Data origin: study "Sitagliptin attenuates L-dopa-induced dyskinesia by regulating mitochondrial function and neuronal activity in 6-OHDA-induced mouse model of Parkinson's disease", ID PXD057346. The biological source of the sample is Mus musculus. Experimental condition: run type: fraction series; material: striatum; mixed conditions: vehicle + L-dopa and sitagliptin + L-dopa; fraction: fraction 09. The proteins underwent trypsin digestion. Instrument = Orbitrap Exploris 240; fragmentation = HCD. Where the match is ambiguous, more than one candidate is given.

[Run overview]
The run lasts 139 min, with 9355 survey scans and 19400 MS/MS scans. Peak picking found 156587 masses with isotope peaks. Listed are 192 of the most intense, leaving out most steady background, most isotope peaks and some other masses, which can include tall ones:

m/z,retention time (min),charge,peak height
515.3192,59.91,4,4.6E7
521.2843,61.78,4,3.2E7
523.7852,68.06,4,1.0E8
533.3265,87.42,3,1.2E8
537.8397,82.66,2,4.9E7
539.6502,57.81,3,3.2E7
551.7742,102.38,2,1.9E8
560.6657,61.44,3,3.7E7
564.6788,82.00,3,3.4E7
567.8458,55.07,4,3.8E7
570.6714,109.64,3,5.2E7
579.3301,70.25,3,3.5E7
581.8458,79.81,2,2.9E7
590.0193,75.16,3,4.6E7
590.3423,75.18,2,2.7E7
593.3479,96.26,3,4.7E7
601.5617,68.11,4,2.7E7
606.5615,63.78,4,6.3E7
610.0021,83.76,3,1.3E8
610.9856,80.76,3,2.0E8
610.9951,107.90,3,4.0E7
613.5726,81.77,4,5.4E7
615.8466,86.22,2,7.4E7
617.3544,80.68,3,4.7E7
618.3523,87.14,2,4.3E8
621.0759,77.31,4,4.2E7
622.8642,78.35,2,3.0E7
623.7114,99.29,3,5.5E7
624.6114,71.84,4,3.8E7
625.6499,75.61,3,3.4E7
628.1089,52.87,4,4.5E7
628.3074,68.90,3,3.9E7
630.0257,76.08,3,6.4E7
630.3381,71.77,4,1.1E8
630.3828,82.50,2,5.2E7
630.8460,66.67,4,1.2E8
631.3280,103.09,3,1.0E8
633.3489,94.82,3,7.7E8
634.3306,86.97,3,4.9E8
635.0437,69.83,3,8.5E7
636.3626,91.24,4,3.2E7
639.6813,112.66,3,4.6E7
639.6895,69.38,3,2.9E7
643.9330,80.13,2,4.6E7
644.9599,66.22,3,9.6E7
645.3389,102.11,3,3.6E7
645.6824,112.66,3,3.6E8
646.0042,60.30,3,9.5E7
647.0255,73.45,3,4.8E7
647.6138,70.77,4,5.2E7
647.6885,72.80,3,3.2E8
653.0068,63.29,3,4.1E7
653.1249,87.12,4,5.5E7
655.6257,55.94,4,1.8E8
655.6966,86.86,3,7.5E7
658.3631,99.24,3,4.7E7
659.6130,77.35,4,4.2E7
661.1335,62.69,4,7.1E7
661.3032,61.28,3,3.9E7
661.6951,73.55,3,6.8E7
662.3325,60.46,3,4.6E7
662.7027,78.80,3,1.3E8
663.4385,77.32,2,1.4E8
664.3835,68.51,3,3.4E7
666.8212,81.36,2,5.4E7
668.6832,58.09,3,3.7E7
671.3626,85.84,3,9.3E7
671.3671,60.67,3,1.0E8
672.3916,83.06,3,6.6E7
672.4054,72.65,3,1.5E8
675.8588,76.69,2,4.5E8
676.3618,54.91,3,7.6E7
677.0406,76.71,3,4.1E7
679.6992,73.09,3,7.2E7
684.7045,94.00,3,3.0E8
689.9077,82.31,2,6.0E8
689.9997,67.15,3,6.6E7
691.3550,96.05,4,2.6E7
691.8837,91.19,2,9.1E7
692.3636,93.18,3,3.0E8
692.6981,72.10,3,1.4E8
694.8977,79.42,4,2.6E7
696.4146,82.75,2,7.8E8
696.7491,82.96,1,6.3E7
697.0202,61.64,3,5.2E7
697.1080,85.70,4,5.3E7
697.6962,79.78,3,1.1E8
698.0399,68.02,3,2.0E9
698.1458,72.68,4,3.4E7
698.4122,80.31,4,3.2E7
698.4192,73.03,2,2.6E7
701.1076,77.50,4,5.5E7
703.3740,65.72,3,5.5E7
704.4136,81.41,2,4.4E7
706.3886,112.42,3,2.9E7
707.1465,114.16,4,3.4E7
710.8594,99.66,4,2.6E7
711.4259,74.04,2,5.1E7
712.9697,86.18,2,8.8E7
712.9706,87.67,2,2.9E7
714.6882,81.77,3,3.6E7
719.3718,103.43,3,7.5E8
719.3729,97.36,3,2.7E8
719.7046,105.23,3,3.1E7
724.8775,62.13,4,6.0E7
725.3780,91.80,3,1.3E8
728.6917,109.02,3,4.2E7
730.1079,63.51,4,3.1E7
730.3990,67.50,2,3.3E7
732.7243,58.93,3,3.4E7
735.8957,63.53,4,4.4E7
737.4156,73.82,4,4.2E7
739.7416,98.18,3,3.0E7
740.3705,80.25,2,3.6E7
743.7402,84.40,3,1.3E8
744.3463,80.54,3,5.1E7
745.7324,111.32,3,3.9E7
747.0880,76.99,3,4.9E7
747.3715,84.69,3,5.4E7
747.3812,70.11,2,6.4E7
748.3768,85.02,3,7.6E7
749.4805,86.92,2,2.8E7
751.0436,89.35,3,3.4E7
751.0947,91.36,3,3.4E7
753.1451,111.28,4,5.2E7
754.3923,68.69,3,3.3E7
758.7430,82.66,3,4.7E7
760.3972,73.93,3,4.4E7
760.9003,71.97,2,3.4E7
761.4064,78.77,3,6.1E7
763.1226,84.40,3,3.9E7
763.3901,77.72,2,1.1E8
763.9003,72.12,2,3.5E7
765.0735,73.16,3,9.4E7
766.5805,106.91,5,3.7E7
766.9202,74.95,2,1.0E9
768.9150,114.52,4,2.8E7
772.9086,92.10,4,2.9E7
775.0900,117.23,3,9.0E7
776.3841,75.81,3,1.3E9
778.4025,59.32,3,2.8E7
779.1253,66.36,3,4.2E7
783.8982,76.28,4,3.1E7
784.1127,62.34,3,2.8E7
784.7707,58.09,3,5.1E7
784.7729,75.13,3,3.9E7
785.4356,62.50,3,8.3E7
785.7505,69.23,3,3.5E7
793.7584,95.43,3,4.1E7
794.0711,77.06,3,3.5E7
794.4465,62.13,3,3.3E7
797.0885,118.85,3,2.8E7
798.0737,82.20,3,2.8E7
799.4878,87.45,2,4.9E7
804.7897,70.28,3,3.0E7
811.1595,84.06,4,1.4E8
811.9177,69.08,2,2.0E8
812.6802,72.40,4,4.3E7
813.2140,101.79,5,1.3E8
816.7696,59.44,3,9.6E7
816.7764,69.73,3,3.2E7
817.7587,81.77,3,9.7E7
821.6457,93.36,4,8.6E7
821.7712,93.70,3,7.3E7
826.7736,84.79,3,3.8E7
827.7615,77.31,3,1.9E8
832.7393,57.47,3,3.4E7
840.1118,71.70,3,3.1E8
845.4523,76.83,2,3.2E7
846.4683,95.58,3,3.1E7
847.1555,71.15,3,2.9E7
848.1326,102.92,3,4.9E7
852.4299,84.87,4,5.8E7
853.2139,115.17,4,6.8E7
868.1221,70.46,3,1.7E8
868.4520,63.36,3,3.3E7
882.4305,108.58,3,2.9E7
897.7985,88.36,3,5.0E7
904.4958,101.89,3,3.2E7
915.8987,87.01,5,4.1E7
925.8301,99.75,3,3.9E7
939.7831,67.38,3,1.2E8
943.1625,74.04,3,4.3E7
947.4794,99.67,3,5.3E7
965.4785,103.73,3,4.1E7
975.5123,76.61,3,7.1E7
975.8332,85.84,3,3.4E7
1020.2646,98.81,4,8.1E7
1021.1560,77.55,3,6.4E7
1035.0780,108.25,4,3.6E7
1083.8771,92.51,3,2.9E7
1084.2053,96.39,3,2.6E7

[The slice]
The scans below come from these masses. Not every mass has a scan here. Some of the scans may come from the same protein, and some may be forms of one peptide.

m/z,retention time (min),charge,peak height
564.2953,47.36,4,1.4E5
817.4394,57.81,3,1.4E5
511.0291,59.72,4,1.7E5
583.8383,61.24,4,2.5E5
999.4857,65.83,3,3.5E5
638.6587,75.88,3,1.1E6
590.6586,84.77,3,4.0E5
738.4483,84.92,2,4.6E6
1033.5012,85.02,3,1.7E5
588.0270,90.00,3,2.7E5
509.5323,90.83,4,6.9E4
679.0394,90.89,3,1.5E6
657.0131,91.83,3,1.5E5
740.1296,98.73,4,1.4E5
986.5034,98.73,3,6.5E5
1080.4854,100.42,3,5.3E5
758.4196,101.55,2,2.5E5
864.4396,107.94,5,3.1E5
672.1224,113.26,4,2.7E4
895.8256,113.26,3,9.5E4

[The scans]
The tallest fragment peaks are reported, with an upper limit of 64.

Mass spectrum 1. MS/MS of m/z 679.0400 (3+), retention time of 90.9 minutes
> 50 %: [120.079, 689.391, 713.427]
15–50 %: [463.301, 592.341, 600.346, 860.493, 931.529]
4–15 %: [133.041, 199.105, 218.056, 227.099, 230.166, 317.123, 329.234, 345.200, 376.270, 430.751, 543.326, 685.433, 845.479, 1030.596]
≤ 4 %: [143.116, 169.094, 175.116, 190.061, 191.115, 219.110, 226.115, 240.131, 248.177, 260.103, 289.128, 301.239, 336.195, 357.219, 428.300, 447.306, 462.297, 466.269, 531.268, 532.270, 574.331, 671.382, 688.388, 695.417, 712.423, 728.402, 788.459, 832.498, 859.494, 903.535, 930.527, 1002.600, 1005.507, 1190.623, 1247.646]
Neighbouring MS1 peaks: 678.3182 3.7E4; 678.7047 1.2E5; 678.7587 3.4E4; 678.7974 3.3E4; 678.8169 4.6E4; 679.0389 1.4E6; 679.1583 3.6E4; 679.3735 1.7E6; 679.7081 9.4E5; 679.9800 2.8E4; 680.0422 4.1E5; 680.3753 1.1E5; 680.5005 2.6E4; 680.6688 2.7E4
Peptide call: (tmt)-VVDGIFAVC(cam)GVPESK(tmt)
Confidence: almost certain, 99%
Labelled peaks:
ion	m/z
imm. F	120.079
imm. C(cam)	133.041
int. C(cam)G-CO	190.061
int. FA-CO	191.115
int. PE-CO	199.105
int. C(cam)G	218.056
int. FA	219.110
int. PE	227.099
tag ion	230.166
int. VC(cam)	260.103
a1+	301.239
int. VC(cam)G	317.123
b1+	329.234
y4-H2O++	336.195
y4++	345.200
y1+	376.270
b2+	428.300
y2+	463.301
b3+	543.326
y3-H2O+	574.331
y3+	592.341
b4+	600.346
y4-H2O+	671.382
a5+	685.433
y4+	689.391
b5-H2O+	695.417
b5+	713.427
y5+	788.459
a6+	832.498
y6+	845.479
b6+	860.493
a7+	903.535
b7+	931.529
a8+	1002.600
y7+	1005.507
b8+	1030.596
b9+	1190.623
b10+	1247.646

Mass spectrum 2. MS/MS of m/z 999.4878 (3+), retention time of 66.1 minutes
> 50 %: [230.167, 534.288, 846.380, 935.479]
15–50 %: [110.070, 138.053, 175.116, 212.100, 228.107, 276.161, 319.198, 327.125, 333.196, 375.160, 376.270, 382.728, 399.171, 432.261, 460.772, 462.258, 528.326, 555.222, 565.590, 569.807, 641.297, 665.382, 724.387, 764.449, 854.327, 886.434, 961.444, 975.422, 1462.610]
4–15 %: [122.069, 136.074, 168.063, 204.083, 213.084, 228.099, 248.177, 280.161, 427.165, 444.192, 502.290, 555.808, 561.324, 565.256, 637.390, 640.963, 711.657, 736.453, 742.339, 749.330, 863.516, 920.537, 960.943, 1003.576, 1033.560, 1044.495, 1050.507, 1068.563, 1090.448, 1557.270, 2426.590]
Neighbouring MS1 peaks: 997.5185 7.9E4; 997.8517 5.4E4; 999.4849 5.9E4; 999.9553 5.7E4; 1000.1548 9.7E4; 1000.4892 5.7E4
Peptide call: (tmt)-LGQHVVGM(ox)APLSVGSLDDEPGGETETR
Confidence: almost certain, 99%
Labelled peaks:
ion	m/z
imm. H	110.070
y1+	175.116
int. PGG	212.100
tag ion	230.167
y2+	276.161
b4++	333.196
b5++	382.728
b6++	432.261
b7++	460.772
b3+	528.326
b8++	534.288
b9++	569.807
a4+	637.390
b4+	665.382
a5+	736.453
y7+	749.330
b5+	764.449
y8+	846.380
b6+	863.516
b7+	920.537
y9+	975.422
b8-CH4SO+	1003.576
y10+	1090.448
y14+	1462.610

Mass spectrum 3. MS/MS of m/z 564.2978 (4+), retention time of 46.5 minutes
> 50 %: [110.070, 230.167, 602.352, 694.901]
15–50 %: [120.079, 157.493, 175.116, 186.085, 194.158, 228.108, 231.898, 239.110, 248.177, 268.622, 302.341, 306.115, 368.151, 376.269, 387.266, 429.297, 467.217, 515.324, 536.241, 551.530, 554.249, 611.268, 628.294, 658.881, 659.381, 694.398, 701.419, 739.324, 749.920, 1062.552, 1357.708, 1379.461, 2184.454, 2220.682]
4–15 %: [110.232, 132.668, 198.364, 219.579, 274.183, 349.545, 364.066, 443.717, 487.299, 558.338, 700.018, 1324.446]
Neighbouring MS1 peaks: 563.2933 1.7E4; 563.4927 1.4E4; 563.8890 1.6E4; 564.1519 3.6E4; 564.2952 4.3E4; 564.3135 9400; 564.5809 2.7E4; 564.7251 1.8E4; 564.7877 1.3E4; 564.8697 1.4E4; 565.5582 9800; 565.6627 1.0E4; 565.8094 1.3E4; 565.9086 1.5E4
Peptide call: HTEVSGQQAK(tmt)EEVSQLVR
Confidence: almost certain, 99%
Labelled peaks:
ion	m/z
imm. H	110.070
y1+	175.116
int. GQ	186.085
tag ion	230.167
b2+	239.110
b5-H2O++	268.622
y2+	274.183
b3+	368.151
y3+	387.266
int. AK(tmt)	429.297
b4+	467.217
int. K(tmt)E	487.299
y4+	515.324
b5-H2O+	536.241
b5+	554.249
int. AK(tmt)E	558.338
y5+	602.352
b6+	611.268
y9++	658.881
y9++ isotope	659.381
y10++	694.398
y10++ isotope	694.901
y6+	701.419
b7+	739.324
y11-NH3++	749.920

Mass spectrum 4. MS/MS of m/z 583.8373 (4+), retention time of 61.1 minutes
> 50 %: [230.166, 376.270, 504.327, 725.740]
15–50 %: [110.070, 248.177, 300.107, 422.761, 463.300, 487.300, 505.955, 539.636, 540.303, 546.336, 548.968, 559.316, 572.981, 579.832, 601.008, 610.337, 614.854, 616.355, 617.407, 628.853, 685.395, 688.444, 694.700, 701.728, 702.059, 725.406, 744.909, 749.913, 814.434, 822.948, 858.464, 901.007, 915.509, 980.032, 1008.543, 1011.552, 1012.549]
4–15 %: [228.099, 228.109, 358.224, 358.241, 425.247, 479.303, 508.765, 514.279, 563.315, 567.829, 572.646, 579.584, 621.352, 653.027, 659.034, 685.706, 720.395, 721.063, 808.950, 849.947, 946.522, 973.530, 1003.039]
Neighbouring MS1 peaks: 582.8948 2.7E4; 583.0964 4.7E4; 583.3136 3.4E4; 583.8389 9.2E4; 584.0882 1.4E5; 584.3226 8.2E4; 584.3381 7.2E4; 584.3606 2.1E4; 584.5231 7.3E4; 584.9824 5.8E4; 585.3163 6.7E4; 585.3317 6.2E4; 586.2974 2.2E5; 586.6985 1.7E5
Peptide call: (tmt)-QK(tmt)ELC(cam)RIEEALQK(tmt)
Confidence: almost certain, 99%
Labelled peaks:
ion	m/z
tag ion	230.166
b1+	358.224
b2++	358.241
y1+	376.270
b3++	422.761
b6+++	425.247
b4++	479.303
y2-NH3+	487.300
y2+	504.327
b8+++	505.955
b9+++	548.968
b5++	559.316
b10+++	572.646
b10+++ isotope	572.981
precursor-NH3++++	579.584
precursor-NH3++++ isotope	579.832
b11+++	610.337
y3+	617.407
b6-NH3++	628.853
b12+++	653.027
b7-NH3++	685.395
y4+	688.444
y10++	744.909
b8-NH3++	749.913
b9-NH3++	814.434
b9++	822.948
b10-NH3++	849.947
b10++	858.464
y6+	946.522

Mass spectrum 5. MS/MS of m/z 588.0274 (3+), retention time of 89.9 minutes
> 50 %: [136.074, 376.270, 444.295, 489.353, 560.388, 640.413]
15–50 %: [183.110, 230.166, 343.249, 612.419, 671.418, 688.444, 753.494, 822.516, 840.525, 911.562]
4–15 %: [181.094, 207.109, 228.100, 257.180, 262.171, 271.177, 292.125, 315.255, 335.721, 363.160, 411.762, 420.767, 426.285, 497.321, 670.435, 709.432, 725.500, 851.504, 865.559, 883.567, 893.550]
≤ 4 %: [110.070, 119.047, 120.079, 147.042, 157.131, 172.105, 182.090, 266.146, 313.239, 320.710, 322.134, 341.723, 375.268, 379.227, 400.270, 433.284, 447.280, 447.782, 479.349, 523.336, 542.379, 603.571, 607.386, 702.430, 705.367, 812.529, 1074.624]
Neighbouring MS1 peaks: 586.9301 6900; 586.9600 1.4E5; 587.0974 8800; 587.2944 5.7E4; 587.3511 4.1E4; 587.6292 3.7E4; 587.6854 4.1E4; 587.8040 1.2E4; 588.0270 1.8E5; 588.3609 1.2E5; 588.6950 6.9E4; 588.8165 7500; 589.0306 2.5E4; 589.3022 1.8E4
Peptide call: (tmt)-ITPVLSAYQALK(tmt)
Confidence: almost certain, 99%
Labelled peaks:
ion	m/z
imm. Y	136.074
tag ion	230.166
int. YQ	292.125
a1+	315.255
int. SAY	322.134
b1+	343.249
int. AYQ	363.160
y1+	376.270
b2-H2O+	426.285
b2+	444.295
y2+	489.353
b3-H2O+	523.336
y3-H2O+	542.379
y3+	560.388
a4+	612.419
b4+	640.413
y4-H2O+	670.435
y4-NH3+	671.418
y4+	688.444
a5+	725.500
b5+	753.494
a6+	812.529
b6-H2O+	822.516
b6+	840.525
y5+	851.504
a7+	883.567
b7-H2O+	893.550
b7+	911.562
b8+	1074.624

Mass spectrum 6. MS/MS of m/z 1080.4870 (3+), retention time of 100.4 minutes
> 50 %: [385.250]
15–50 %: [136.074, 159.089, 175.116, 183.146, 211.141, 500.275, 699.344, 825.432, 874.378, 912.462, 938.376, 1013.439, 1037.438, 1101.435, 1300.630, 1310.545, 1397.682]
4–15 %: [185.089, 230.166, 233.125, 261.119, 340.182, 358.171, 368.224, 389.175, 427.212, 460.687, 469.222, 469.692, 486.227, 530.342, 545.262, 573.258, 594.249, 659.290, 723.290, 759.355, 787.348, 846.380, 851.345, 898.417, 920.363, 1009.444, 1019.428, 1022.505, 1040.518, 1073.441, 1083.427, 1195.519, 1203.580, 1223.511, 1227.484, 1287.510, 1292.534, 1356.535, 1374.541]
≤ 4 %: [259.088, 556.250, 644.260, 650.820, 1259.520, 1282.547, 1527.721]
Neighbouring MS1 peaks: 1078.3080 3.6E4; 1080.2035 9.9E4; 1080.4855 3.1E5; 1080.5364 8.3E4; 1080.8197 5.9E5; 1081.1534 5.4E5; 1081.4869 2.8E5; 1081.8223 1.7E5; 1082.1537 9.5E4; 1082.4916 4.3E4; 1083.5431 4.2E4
Peptide call: (tmt)-GM(ox)C(cam)EQSYWSPLEEPPYQSPLDDPLR
Confidence: almost certain, 99%
Labelled peaks:
ion	m/z
imm. Y	136.074
imm. W	159.089
y1+	175.116
int. PL-CO	183.146
int. SP	185.089
int. PL	211.141
tag ion	230.166
int. PY-CO	233.125
int. EE	259.088
int. PY	261.119
int. PLE	340.182
int. PPY	358.171
y3-NH3+	368.224
y3+	385.250
int. PYQ	389.175
int. SPLE	427.212
int. PLEE	469.222
int. PPYQ	486.227
y4+	500.275
int. PPYQS	573.258
b3+	594.249
y11++	650.820
b4-CH4SO+	659.290
y12++	699.344
b4+	723.290
b5-CH4SO+	787.348
y7+	825.432
b5+	851.345
b6-CH4SO+	874.378
y8+	912.462
b6-H2O+	920.363
b6+	938.376
y9-H2O+	1022.505
b7-CH4SO+	1037.438
y9+	1040.518
a7+	1073.441
b7-H2O+	1083.427
b7+	1101.435
y10+	1203.580
b8-CH4SO+	1223.511
a8+	1259.520
b8+	1287.510
y11+	1300.630
b9-CH4SO+	1310.545
b9-H2O+	1356.535
b9+	1374.541
y12+	1397.682

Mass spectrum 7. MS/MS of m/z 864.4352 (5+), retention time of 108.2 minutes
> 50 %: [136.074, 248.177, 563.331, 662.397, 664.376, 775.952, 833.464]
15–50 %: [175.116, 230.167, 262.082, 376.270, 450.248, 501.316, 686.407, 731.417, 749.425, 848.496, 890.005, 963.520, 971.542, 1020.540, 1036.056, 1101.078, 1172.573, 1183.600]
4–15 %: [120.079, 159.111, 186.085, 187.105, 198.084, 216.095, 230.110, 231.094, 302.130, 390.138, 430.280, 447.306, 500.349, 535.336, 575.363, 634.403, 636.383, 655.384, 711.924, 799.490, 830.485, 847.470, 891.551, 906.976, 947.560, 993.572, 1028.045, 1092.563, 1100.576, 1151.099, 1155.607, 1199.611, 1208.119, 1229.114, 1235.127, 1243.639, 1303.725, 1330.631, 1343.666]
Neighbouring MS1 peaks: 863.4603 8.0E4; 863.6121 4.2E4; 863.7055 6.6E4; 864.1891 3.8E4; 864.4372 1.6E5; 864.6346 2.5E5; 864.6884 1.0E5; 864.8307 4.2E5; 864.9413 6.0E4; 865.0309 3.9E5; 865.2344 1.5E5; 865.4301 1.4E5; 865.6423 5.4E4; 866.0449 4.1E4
Peptide call: (tmt)-SLAYILGNQDTVQTQIC(cam)ELEETIRHTEVSGQQAK(tmt)
Confidence: highly likely, 90%
Labelled peaks:
ion	m/z
imm. Y	136.074
tag ion	230.167
y1+	376.270
b2+	430.280
y2+	447.306
b3+	501.316
y3+	575.363
a4+	636.383
b4+	664.376
y6+	847.470
y14++	906.976
b7+	947.560
y16++	1028.045
y17++	1092.563
y18++	1172.573
y19++	1229.114
y21++	1343.666

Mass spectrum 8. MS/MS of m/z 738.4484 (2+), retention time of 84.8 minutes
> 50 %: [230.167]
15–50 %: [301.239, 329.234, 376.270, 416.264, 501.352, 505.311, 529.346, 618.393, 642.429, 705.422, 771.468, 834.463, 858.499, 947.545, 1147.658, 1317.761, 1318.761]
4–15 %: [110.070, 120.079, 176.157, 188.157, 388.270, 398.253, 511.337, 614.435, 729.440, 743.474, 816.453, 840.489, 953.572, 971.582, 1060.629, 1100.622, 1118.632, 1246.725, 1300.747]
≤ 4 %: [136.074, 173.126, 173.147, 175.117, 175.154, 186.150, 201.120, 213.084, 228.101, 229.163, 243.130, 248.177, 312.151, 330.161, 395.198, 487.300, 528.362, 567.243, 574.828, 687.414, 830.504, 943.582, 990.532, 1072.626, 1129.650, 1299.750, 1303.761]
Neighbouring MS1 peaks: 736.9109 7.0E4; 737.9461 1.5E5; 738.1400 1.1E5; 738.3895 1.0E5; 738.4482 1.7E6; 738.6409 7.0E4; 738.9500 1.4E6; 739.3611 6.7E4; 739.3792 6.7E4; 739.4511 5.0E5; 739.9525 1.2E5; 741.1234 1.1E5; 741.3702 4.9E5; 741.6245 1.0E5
Peptide call: (tmt)-VSILESLEK(tmt)
Confidence: almost certain, 99%
Labelled peaks:
ion	m/z
int. SI-CO	173.126
int. SI	201.120
tag ion	230.167
int. LE	243.130
a1+	301.239
int. LES-H2O	312.151
b1+	329.234
int. LES	330.161
y1+	376.270
a2+	388.270
b2-H2O+	398.253
b2+	416.264
y2-H2O+	487.300
a3+	501.352
y2+	505.311
b3-H2O+	511.337
b3+	529.346
a4+	614.435
y3+	618.393
b4+	642.429
y4-H2O+	687.414
y4+	705.422
precursor-H2O++	729.440
a5+	743.474
b5+	771.468
y5-H2O+	816.453
a6+	830.504
y5+	834.463
b6-H2O+	840.489
b6+	858.499
a7+	943.582
y6+	947.545
b7-H2O+	953.572
b7+	971.582
y7+	1060.629
a8+	1072.626
b8+	1100.622
y8-H2O+	1129.650
y8+	1147.658

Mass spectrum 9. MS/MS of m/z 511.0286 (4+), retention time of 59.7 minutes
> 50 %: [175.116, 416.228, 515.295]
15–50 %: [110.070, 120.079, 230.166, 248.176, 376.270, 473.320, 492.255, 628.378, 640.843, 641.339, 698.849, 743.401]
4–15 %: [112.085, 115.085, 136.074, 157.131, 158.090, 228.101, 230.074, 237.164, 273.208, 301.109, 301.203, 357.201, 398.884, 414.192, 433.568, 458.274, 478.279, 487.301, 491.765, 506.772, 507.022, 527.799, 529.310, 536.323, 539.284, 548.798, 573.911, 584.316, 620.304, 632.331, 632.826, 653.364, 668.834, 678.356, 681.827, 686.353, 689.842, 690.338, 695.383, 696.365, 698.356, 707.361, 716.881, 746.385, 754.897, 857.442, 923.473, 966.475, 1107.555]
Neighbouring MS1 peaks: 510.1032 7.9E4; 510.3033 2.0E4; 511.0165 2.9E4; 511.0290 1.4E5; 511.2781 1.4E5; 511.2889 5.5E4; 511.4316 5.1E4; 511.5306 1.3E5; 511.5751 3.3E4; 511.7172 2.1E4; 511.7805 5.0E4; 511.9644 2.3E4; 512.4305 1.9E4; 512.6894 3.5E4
Peptide call: (tmt)-ADVLDNALMRPGRLDR
Confidence: almost certain, 99%
Labelled peaks:
ion	m/z
imm. R-NH3	112.085
y1-NH3+	158.090
y1+	175.116
int. DN	230.074
tag ion	230.166
a1+	273.208
int. DNA	301.109
b1+	301.203
y6++	357.201
int. LDNA	414.192
b2+	416.228
y11+++	433.568
a3+	487.301
y8-H2O++	491.765
y8-NH3++	492.255
precursor-NH3++++	506.772
precursor-NH3++++ isotope	507.022
b3+	515.295
int. PGRLD	539.284
y9-NH3++	548.798
y10-NH3++	584.316
b4+	628.378
y11-H2O++	640.843
y11-NH3++	641.339
y6-H2O+	695.383
y6-NH3+	696.365
y12-H2O++	698.356
y12-NH3++	698.849
y12++	707.361
b5+	743.401
y13-H2O++	754.897
b6+	857.442

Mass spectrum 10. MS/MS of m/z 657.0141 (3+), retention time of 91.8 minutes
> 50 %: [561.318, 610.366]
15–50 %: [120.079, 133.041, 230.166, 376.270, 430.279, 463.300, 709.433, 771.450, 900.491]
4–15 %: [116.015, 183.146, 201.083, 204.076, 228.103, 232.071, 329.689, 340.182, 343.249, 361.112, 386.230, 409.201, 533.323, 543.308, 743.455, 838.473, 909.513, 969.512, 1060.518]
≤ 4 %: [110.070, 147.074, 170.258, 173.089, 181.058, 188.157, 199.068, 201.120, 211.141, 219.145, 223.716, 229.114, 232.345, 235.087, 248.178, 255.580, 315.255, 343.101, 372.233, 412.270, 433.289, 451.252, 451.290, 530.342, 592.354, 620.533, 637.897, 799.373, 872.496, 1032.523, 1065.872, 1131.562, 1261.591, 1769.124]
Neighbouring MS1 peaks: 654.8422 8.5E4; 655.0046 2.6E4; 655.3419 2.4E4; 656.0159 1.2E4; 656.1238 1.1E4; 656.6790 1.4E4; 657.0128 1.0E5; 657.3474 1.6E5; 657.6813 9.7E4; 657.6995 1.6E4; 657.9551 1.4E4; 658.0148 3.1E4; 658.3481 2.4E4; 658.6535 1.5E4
Peptide call: (tmt)-LSMPIEC(cam)AEVFSK(tmt)
Confidence: almost certain, 99%
Labelled peaks:
ion	m/z
imm. F	120.079
imm. C(cam)	133.041
int. AE-CO	173.089
int. PI-CO	183.146
int. AE	201.083
int. EV-CO	201.120
int. C(cam)A-CO	204.076
int. PI	211.141
int. EV	229.114
tag ion	230.166
int. C(cam)A	232.071
a1+	315.255
int. PIE	340.182
int. EC(cam)A-H2O	343.101
b1+	343.249
int. EC(cam)A	361.112
y1+	376.270
b2-H2O+	412.270
b2+	430.279
y2+	463.300
a3+	533.323
b3-H2O+	543.308
b3+	561.318
y3-H2O+	592.354
y3+	610.366
y4+	709.433
a5+	743.455
b5+	771.450
y5+	838.473
a6+	872.496
b6+	900.491
y6+	909.513
a7+	1032.523
b7+	1060.518
b8+	1131.562

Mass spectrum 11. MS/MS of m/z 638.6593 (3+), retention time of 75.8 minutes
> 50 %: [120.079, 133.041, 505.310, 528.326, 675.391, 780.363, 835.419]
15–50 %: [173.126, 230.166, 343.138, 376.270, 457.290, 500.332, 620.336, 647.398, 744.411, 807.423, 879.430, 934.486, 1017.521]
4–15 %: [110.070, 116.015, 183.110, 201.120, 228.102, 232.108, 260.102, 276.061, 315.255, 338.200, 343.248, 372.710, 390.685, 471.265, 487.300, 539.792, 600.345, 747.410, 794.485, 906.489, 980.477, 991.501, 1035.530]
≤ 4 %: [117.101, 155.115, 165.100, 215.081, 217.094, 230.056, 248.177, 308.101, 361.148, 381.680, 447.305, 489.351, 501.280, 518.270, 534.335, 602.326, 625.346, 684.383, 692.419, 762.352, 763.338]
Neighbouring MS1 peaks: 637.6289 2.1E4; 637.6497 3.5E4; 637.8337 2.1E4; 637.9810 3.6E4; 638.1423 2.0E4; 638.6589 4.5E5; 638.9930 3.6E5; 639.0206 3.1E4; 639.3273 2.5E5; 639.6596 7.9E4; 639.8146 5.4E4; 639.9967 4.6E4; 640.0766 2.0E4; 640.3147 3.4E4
Peptide call: (tmt)-LNAFC(cam)VTVC(cam)DEK(tmt)
Confidence: almost certain, 99%
Labelled peaks:
ion	m/z
imm. F	120.079
imm. C(cam)	133.041
int. VT-CO	173.126
int. VT-H2O	183.110
int. VT	201.120
tag ion	230.166
int. C(cam)V-CO	232.108
int. C(cam)V	260.102
int. C(cam)D	276.061
int. FC(cam)	308.101
a1+	315.255
int. C(cam)VT-H2O	343.138
b1+	343.248
int. C(cam)VT	361.148
y1+	376.270
y4-H2O++	381.680
y4++	390.685
b2+	457.290
y2-H2O+	487.300
a3+	500.332
y2+	505.310
b3+	528.326
y3-H2O+	602.326
y3+	620.336
a4+	647.398
b4+	675.391
y4-H2O+	762.352
y4-NH3+	763.338
y4+	780.363
a5+	807.423
b5+	835.419
y5+	879.430
a6+	906.489
b6+	934.486
y6+	980.477
b7-H2O+	1017.521
b7+	1035.530

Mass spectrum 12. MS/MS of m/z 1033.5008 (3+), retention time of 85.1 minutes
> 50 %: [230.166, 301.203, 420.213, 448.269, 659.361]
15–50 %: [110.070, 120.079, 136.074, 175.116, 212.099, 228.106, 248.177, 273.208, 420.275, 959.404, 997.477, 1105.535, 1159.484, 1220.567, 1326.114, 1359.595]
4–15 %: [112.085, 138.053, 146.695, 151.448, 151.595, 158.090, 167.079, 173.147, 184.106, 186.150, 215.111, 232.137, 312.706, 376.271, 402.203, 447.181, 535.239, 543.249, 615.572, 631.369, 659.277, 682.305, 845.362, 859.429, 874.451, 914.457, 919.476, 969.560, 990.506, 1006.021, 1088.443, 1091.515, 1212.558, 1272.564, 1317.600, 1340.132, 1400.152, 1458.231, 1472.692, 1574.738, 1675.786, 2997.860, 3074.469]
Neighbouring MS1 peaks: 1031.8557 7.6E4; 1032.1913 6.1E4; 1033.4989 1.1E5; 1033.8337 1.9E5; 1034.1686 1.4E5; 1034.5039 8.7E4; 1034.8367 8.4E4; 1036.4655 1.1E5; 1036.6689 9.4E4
Peptide call: (tmt)-AFPNPYADYNK(tmt)SLAENYFDSTGR
Confidence: almost certain, 99%
Labelled peaks:
ion	m/z
imm. R-NH3	112.085
imm. F	120.079
imm. Y	136.074
y1-NH3+	158.090
y1+	175.116
int. PN-CO	184.106
int. PN	212.099
y2-NH3+	215.111
tag ion	230.166
y2+	232.137
a1+	273.208
b1+	301.203
y4-H2O+	402.203
y4+	420.213
a2+	420.275
int. PYAD	447.181
b2+	448.269
y5+	535.239
int. PNPYA	543.249
a4+	631.369
b4+	659.361
y6+	682.305
y7+	845.362
b6+	919.476
y8+	959.404
b7+	990.506
y15++	997.477
b14++	1006.021
y9+	1088.443
b8+	1105.535
y10+	1159.484
y19++	1220.567
y11+	1272.564
y21-NH3++	1317.600
y21++	1326.114
b19++	1340.132
y12+	1359.595

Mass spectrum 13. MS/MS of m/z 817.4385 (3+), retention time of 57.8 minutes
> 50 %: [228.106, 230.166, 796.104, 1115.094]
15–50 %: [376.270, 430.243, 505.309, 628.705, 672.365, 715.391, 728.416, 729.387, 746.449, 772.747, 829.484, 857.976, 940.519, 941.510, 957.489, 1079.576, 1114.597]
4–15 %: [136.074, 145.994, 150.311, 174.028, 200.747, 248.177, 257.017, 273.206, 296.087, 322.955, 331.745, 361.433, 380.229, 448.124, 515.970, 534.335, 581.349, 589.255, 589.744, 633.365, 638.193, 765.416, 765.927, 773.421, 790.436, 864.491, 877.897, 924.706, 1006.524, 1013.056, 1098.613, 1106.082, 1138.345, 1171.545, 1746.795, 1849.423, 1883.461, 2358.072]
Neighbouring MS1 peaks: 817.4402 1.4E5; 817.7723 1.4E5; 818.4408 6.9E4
Peptide call: (tmt)-AELEGLDK(tmt)DQM(ox)LQEK(tmt)
Confidence: almost certain, 99%
Labelled peaks:
ion	m/z
tag ion	230.166
a1+	273.206
y1+	376.270
b2+	430.243
y2+	505.309
y3+	633.365
b4+	672.365
b9++	715.391
b5+	729.387
y4+	746.449
precursor-CH4SO+++	796.104
y5-CH4SO+	829.484
b7+	957.489

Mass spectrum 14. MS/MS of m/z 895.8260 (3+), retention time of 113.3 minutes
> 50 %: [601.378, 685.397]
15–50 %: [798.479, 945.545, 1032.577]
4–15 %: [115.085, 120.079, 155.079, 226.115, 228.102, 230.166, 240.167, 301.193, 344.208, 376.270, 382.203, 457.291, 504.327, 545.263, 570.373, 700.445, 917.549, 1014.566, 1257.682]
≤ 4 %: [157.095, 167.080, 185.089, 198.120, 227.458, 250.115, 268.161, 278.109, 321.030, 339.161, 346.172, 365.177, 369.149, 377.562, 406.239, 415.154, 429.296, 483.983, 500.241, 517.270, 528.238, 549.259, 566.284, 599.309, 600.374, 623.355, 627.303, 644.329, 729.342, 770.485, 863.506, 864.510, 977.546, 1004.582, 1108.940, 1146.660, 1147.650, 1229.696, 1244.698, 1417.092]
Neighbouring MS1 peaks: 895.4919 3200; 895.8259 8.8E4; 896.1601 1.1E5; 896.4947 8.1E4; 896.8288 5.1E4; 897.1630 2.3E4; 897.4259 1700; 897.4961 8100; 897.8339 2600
Peptide call: (tmt)-NLLDLFSPQPSPGLNYVPQK(tmt)
Confidence: almost certain, 99%
Labelled peaks:
ion	m/z
imm. F	120.079
int. PG	155.079
int. SP-CO	157.095
int. SP-H2O	167.080
int. SP	185.089
int. PQ-CO	198.120
int. PQ	226.115
tag ion	230.166
int. NY-CO	250.115
int. PGL	268.161
int. NY	278.109
y3++	301.193
int. PSPG	339.161
b1+	344.208
y1+	376.270
int. PGLN	382.203
a2+	429.296
b2+	457.291
y2+	504.327
int. PGLNY	545.263
int. PSPGLN	566.284
b3+	570.373
y3+	601.378
int. PGLNYV	644.329
b4+	685.397
y4+	700.445
a5+	770.485
b5+	798.479
y5+	863.506
a6+	917.549
b6+	945.545
y6+	977.546
a7+	1004.582
b7-H2O+	1014.566
b7+	1032.577
y8+	1147.650
a9+	1229.696
y9+	1244.698
b9+	1257.682

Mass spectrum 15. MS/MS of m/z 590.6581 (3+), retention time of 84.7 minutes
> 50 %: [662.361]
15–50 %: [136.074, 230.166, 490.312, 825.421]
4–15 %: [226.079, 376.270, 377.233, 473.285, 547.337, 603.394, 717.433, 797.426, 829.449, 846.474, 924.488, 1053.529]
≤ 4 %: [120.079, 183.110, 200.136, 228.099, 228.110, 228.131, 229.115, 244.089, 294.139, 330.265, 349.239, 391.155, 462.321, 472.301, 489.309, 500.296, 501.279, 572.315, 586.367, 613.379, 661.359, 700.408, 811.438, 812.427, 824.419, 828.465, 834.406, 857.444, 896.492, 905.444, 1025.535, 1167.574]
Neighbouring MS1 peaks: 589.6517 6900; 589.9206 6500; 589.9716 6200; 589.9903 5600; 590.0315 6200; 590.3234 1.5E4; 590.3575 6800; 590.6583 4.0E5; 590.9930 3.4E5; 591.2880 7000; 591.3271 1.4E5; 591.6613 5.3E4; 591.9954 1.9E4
Peptide call: (tmt)-FLGDYVENLNK(tmt)
Confidence: almost certain, 99%
Labelled peaks:
ion	m/z
imm. F	120.079
imm. Y	136.074
int. NL-CO	200.136
int. EN-H2O	226.079
int. NL	228.131
int. VE	229.115
tag ion	230.166
int. EN	244.089
a1+	349.239
y1+	376.270
b1+	377.233
a2+	462.321
b2-H2O+	472.301
y2-NH3+	473.285
y2+	490.312
b3+	547.337
y3-NH3+	586.367
y3+	603.394
b4+	662.361
y4-NH3+	700.408
y4+	717.433
a5+	797.426
b5+	825.421
y5-H2O+	828.465
y5-NH3+	829.449
y5+	846.474
a6+	896.492
b6+	924.488
a7+	1025.535
b7+	1053.529
b8+	1167.574

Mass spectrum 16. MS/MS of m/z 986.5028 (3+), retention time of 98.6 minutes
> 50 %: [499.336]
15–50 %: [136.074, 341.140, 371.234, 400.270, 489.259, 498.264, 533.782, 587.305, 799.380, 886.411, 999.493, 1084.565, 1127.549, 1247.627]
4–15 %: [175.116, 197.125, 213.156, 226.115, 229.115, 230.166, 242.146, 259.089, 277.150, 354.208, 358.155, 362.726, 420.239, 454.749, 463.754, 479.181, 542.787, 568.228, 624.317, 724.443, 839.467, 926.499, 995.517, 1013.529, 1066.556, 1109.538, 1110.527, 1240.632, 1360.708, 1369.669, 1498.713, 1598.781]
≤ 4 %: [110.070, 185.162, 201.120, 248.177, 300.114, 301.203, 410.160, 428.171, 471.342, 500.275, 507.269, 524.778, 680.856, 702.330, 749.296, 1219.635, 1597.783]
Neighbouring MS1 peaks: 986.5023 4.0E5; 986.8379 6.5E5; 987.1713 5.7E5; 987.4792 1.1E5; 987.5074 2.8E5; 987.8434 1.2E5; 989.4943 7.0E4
Peptide call: (tmt)-AVVPQDSSAYLVEEIQLSPDSEPVR
Confidence: almost certain, 99%
Labelled peaks:
ion	m/z
imm. Y	136.074
y1+	175.116
int. LV-CO	185.162
int. VP	197.125
int. LS	201.120
int. LV	213.156
int. PQ	226.115
int. VE	229.115
tag ion	230.166
int. IQ	242.146
int. EE	259.089
int. YL	277.150
int. SPD	300.114
b1+	301.203
int. PQD	341.140
y3-NH3+	354.208
int. VEE	358.155
y3+	371.234
b2+	400.270
int. PQDS	428.171
a3+	471.342
b3+	499.336
y4+	500.275
y5+	587.305
y6+	702.330
b5+	724.443
y7+	799.380
b6+	839.467
y8+	886.411
b7+	926.499
b8-H2O+	995.517
y9+	999.493
b8+	1013.529
b9-H2O+	1066.556
b9+	1084.565
y10-H2O+	1109.538
y10-NH3+	1110.527
y10+	1127.549
a10+	1219.635
y11+	1240.632
b10+	1247.627
b11+	1360.708
y12+	1369.669
y13+	1498.713
y14+	1597.783
y14+ isotope	1598.781

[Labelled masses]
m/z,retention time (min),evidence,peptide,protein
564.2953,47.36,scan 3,HTEVSGQQAK(tmt)EEVSQLVR,Trim46
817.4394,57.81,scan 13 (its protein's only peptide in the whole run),(tmt)-AELEGLDK(tmt)DQM(ox)LQEK(tmt),Mrtfa (rests on one peptide)
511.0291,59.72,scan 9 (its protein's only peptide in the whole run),(tmt)-ADVLDNALMRPGRLDR,Spg7 (rests on one peptide)
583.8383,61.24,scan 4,(tmt)-QK(tmt)ELC(cam)RIEEALQK(tmt),Vps13c
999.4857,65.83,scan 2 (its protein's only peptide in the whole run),(tmt)-LGQHVVGM(ox)APLSVGSLDDEPGGETETR,Tsfm (rests on one peptide)
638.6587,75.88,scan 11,(tmt)-LNAFC(cam)VTVC(cam)DEK(tmt),Vps13c
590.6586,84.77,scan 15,(tmt)-FLGDYVENLNK(tmt),Vps13c
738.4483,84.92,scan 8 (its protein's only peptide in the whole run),(tmt)-VSILESLEK(tmt),Prkar1b (rests on one peptide)
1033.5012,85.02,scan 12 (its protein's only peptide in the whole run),(tmt)-AFPNPYADYNK(tmt)SLAENYFDSTGR,Lancl1 (rests on one peptide)
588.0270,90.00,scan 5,(tmt)-ITPVLSAYQALK(tmt),Trim46
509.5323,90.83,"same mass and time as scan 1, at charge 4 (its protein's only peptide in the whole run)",(tmt)-VVDGIFAVC(cam)GVPESK(tmt),Hars2 (rests on one peptide)
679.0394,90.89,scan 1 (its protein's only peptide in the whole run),(tmt)-VVDGIFAVC(cam)GVPESK(tmt),Hars2 (rests on one peptide)
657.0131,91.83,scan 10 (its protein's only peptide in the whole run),(tmt)-LSMPIEC(cam)AEVFSK(tmt),Ryr2 (rests on one peptide)
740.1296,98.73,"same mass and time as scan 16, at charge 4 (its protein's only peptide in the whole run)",(tmt)-AVVPQDSSAYLVEEIQLSPDSEPVR,Sema4a (rests on one peptide)
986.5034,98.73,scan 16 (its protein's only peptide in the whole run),(tmt)-AVVPQDSSAYLVEEIQLSPDSEPVR,Sema4a (rests on one peptide)
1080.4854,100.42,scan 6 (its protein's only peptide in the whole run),(tmt)-GM(ox)C(cam)EQSYWSPLEEPPYQSPLDDPLR,Ttc7b (rests on one peptide)
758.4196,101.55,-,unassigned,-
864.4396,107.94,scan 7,(tmt)-SLAYILGNQDTVQTQIC(cam)ELEETIRHTEVSGQQAK(tmt),Trim46
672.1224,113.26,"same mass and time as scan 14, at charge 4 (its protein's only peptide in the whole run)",(tmt)-NLLDLFSPQPSPGLNYVPQK(tmt),Gga2 (rests on one peptide)
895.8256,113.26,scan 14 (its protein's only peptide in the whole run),(tmt)-NLLDLFSPQPSPGLNYVPQK(tmt),Gga2 (rests on one peptide)

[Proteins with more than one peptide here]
- Scans 3, 5 and 7: 3 peptides of Tripartite motif-containing protein 46 (Trim46, Q7TNM2). These scans cover residues 260-271 and 277-318 of its 759 residues.
- Scans 4, 11 and 15: 3 peptides of Intermembrane lipid transfer protein VPS13C (Vps13c, Q8BX70). These scans cover residues 14-24, 112-124 and 1088-1099 of its 3748 residues.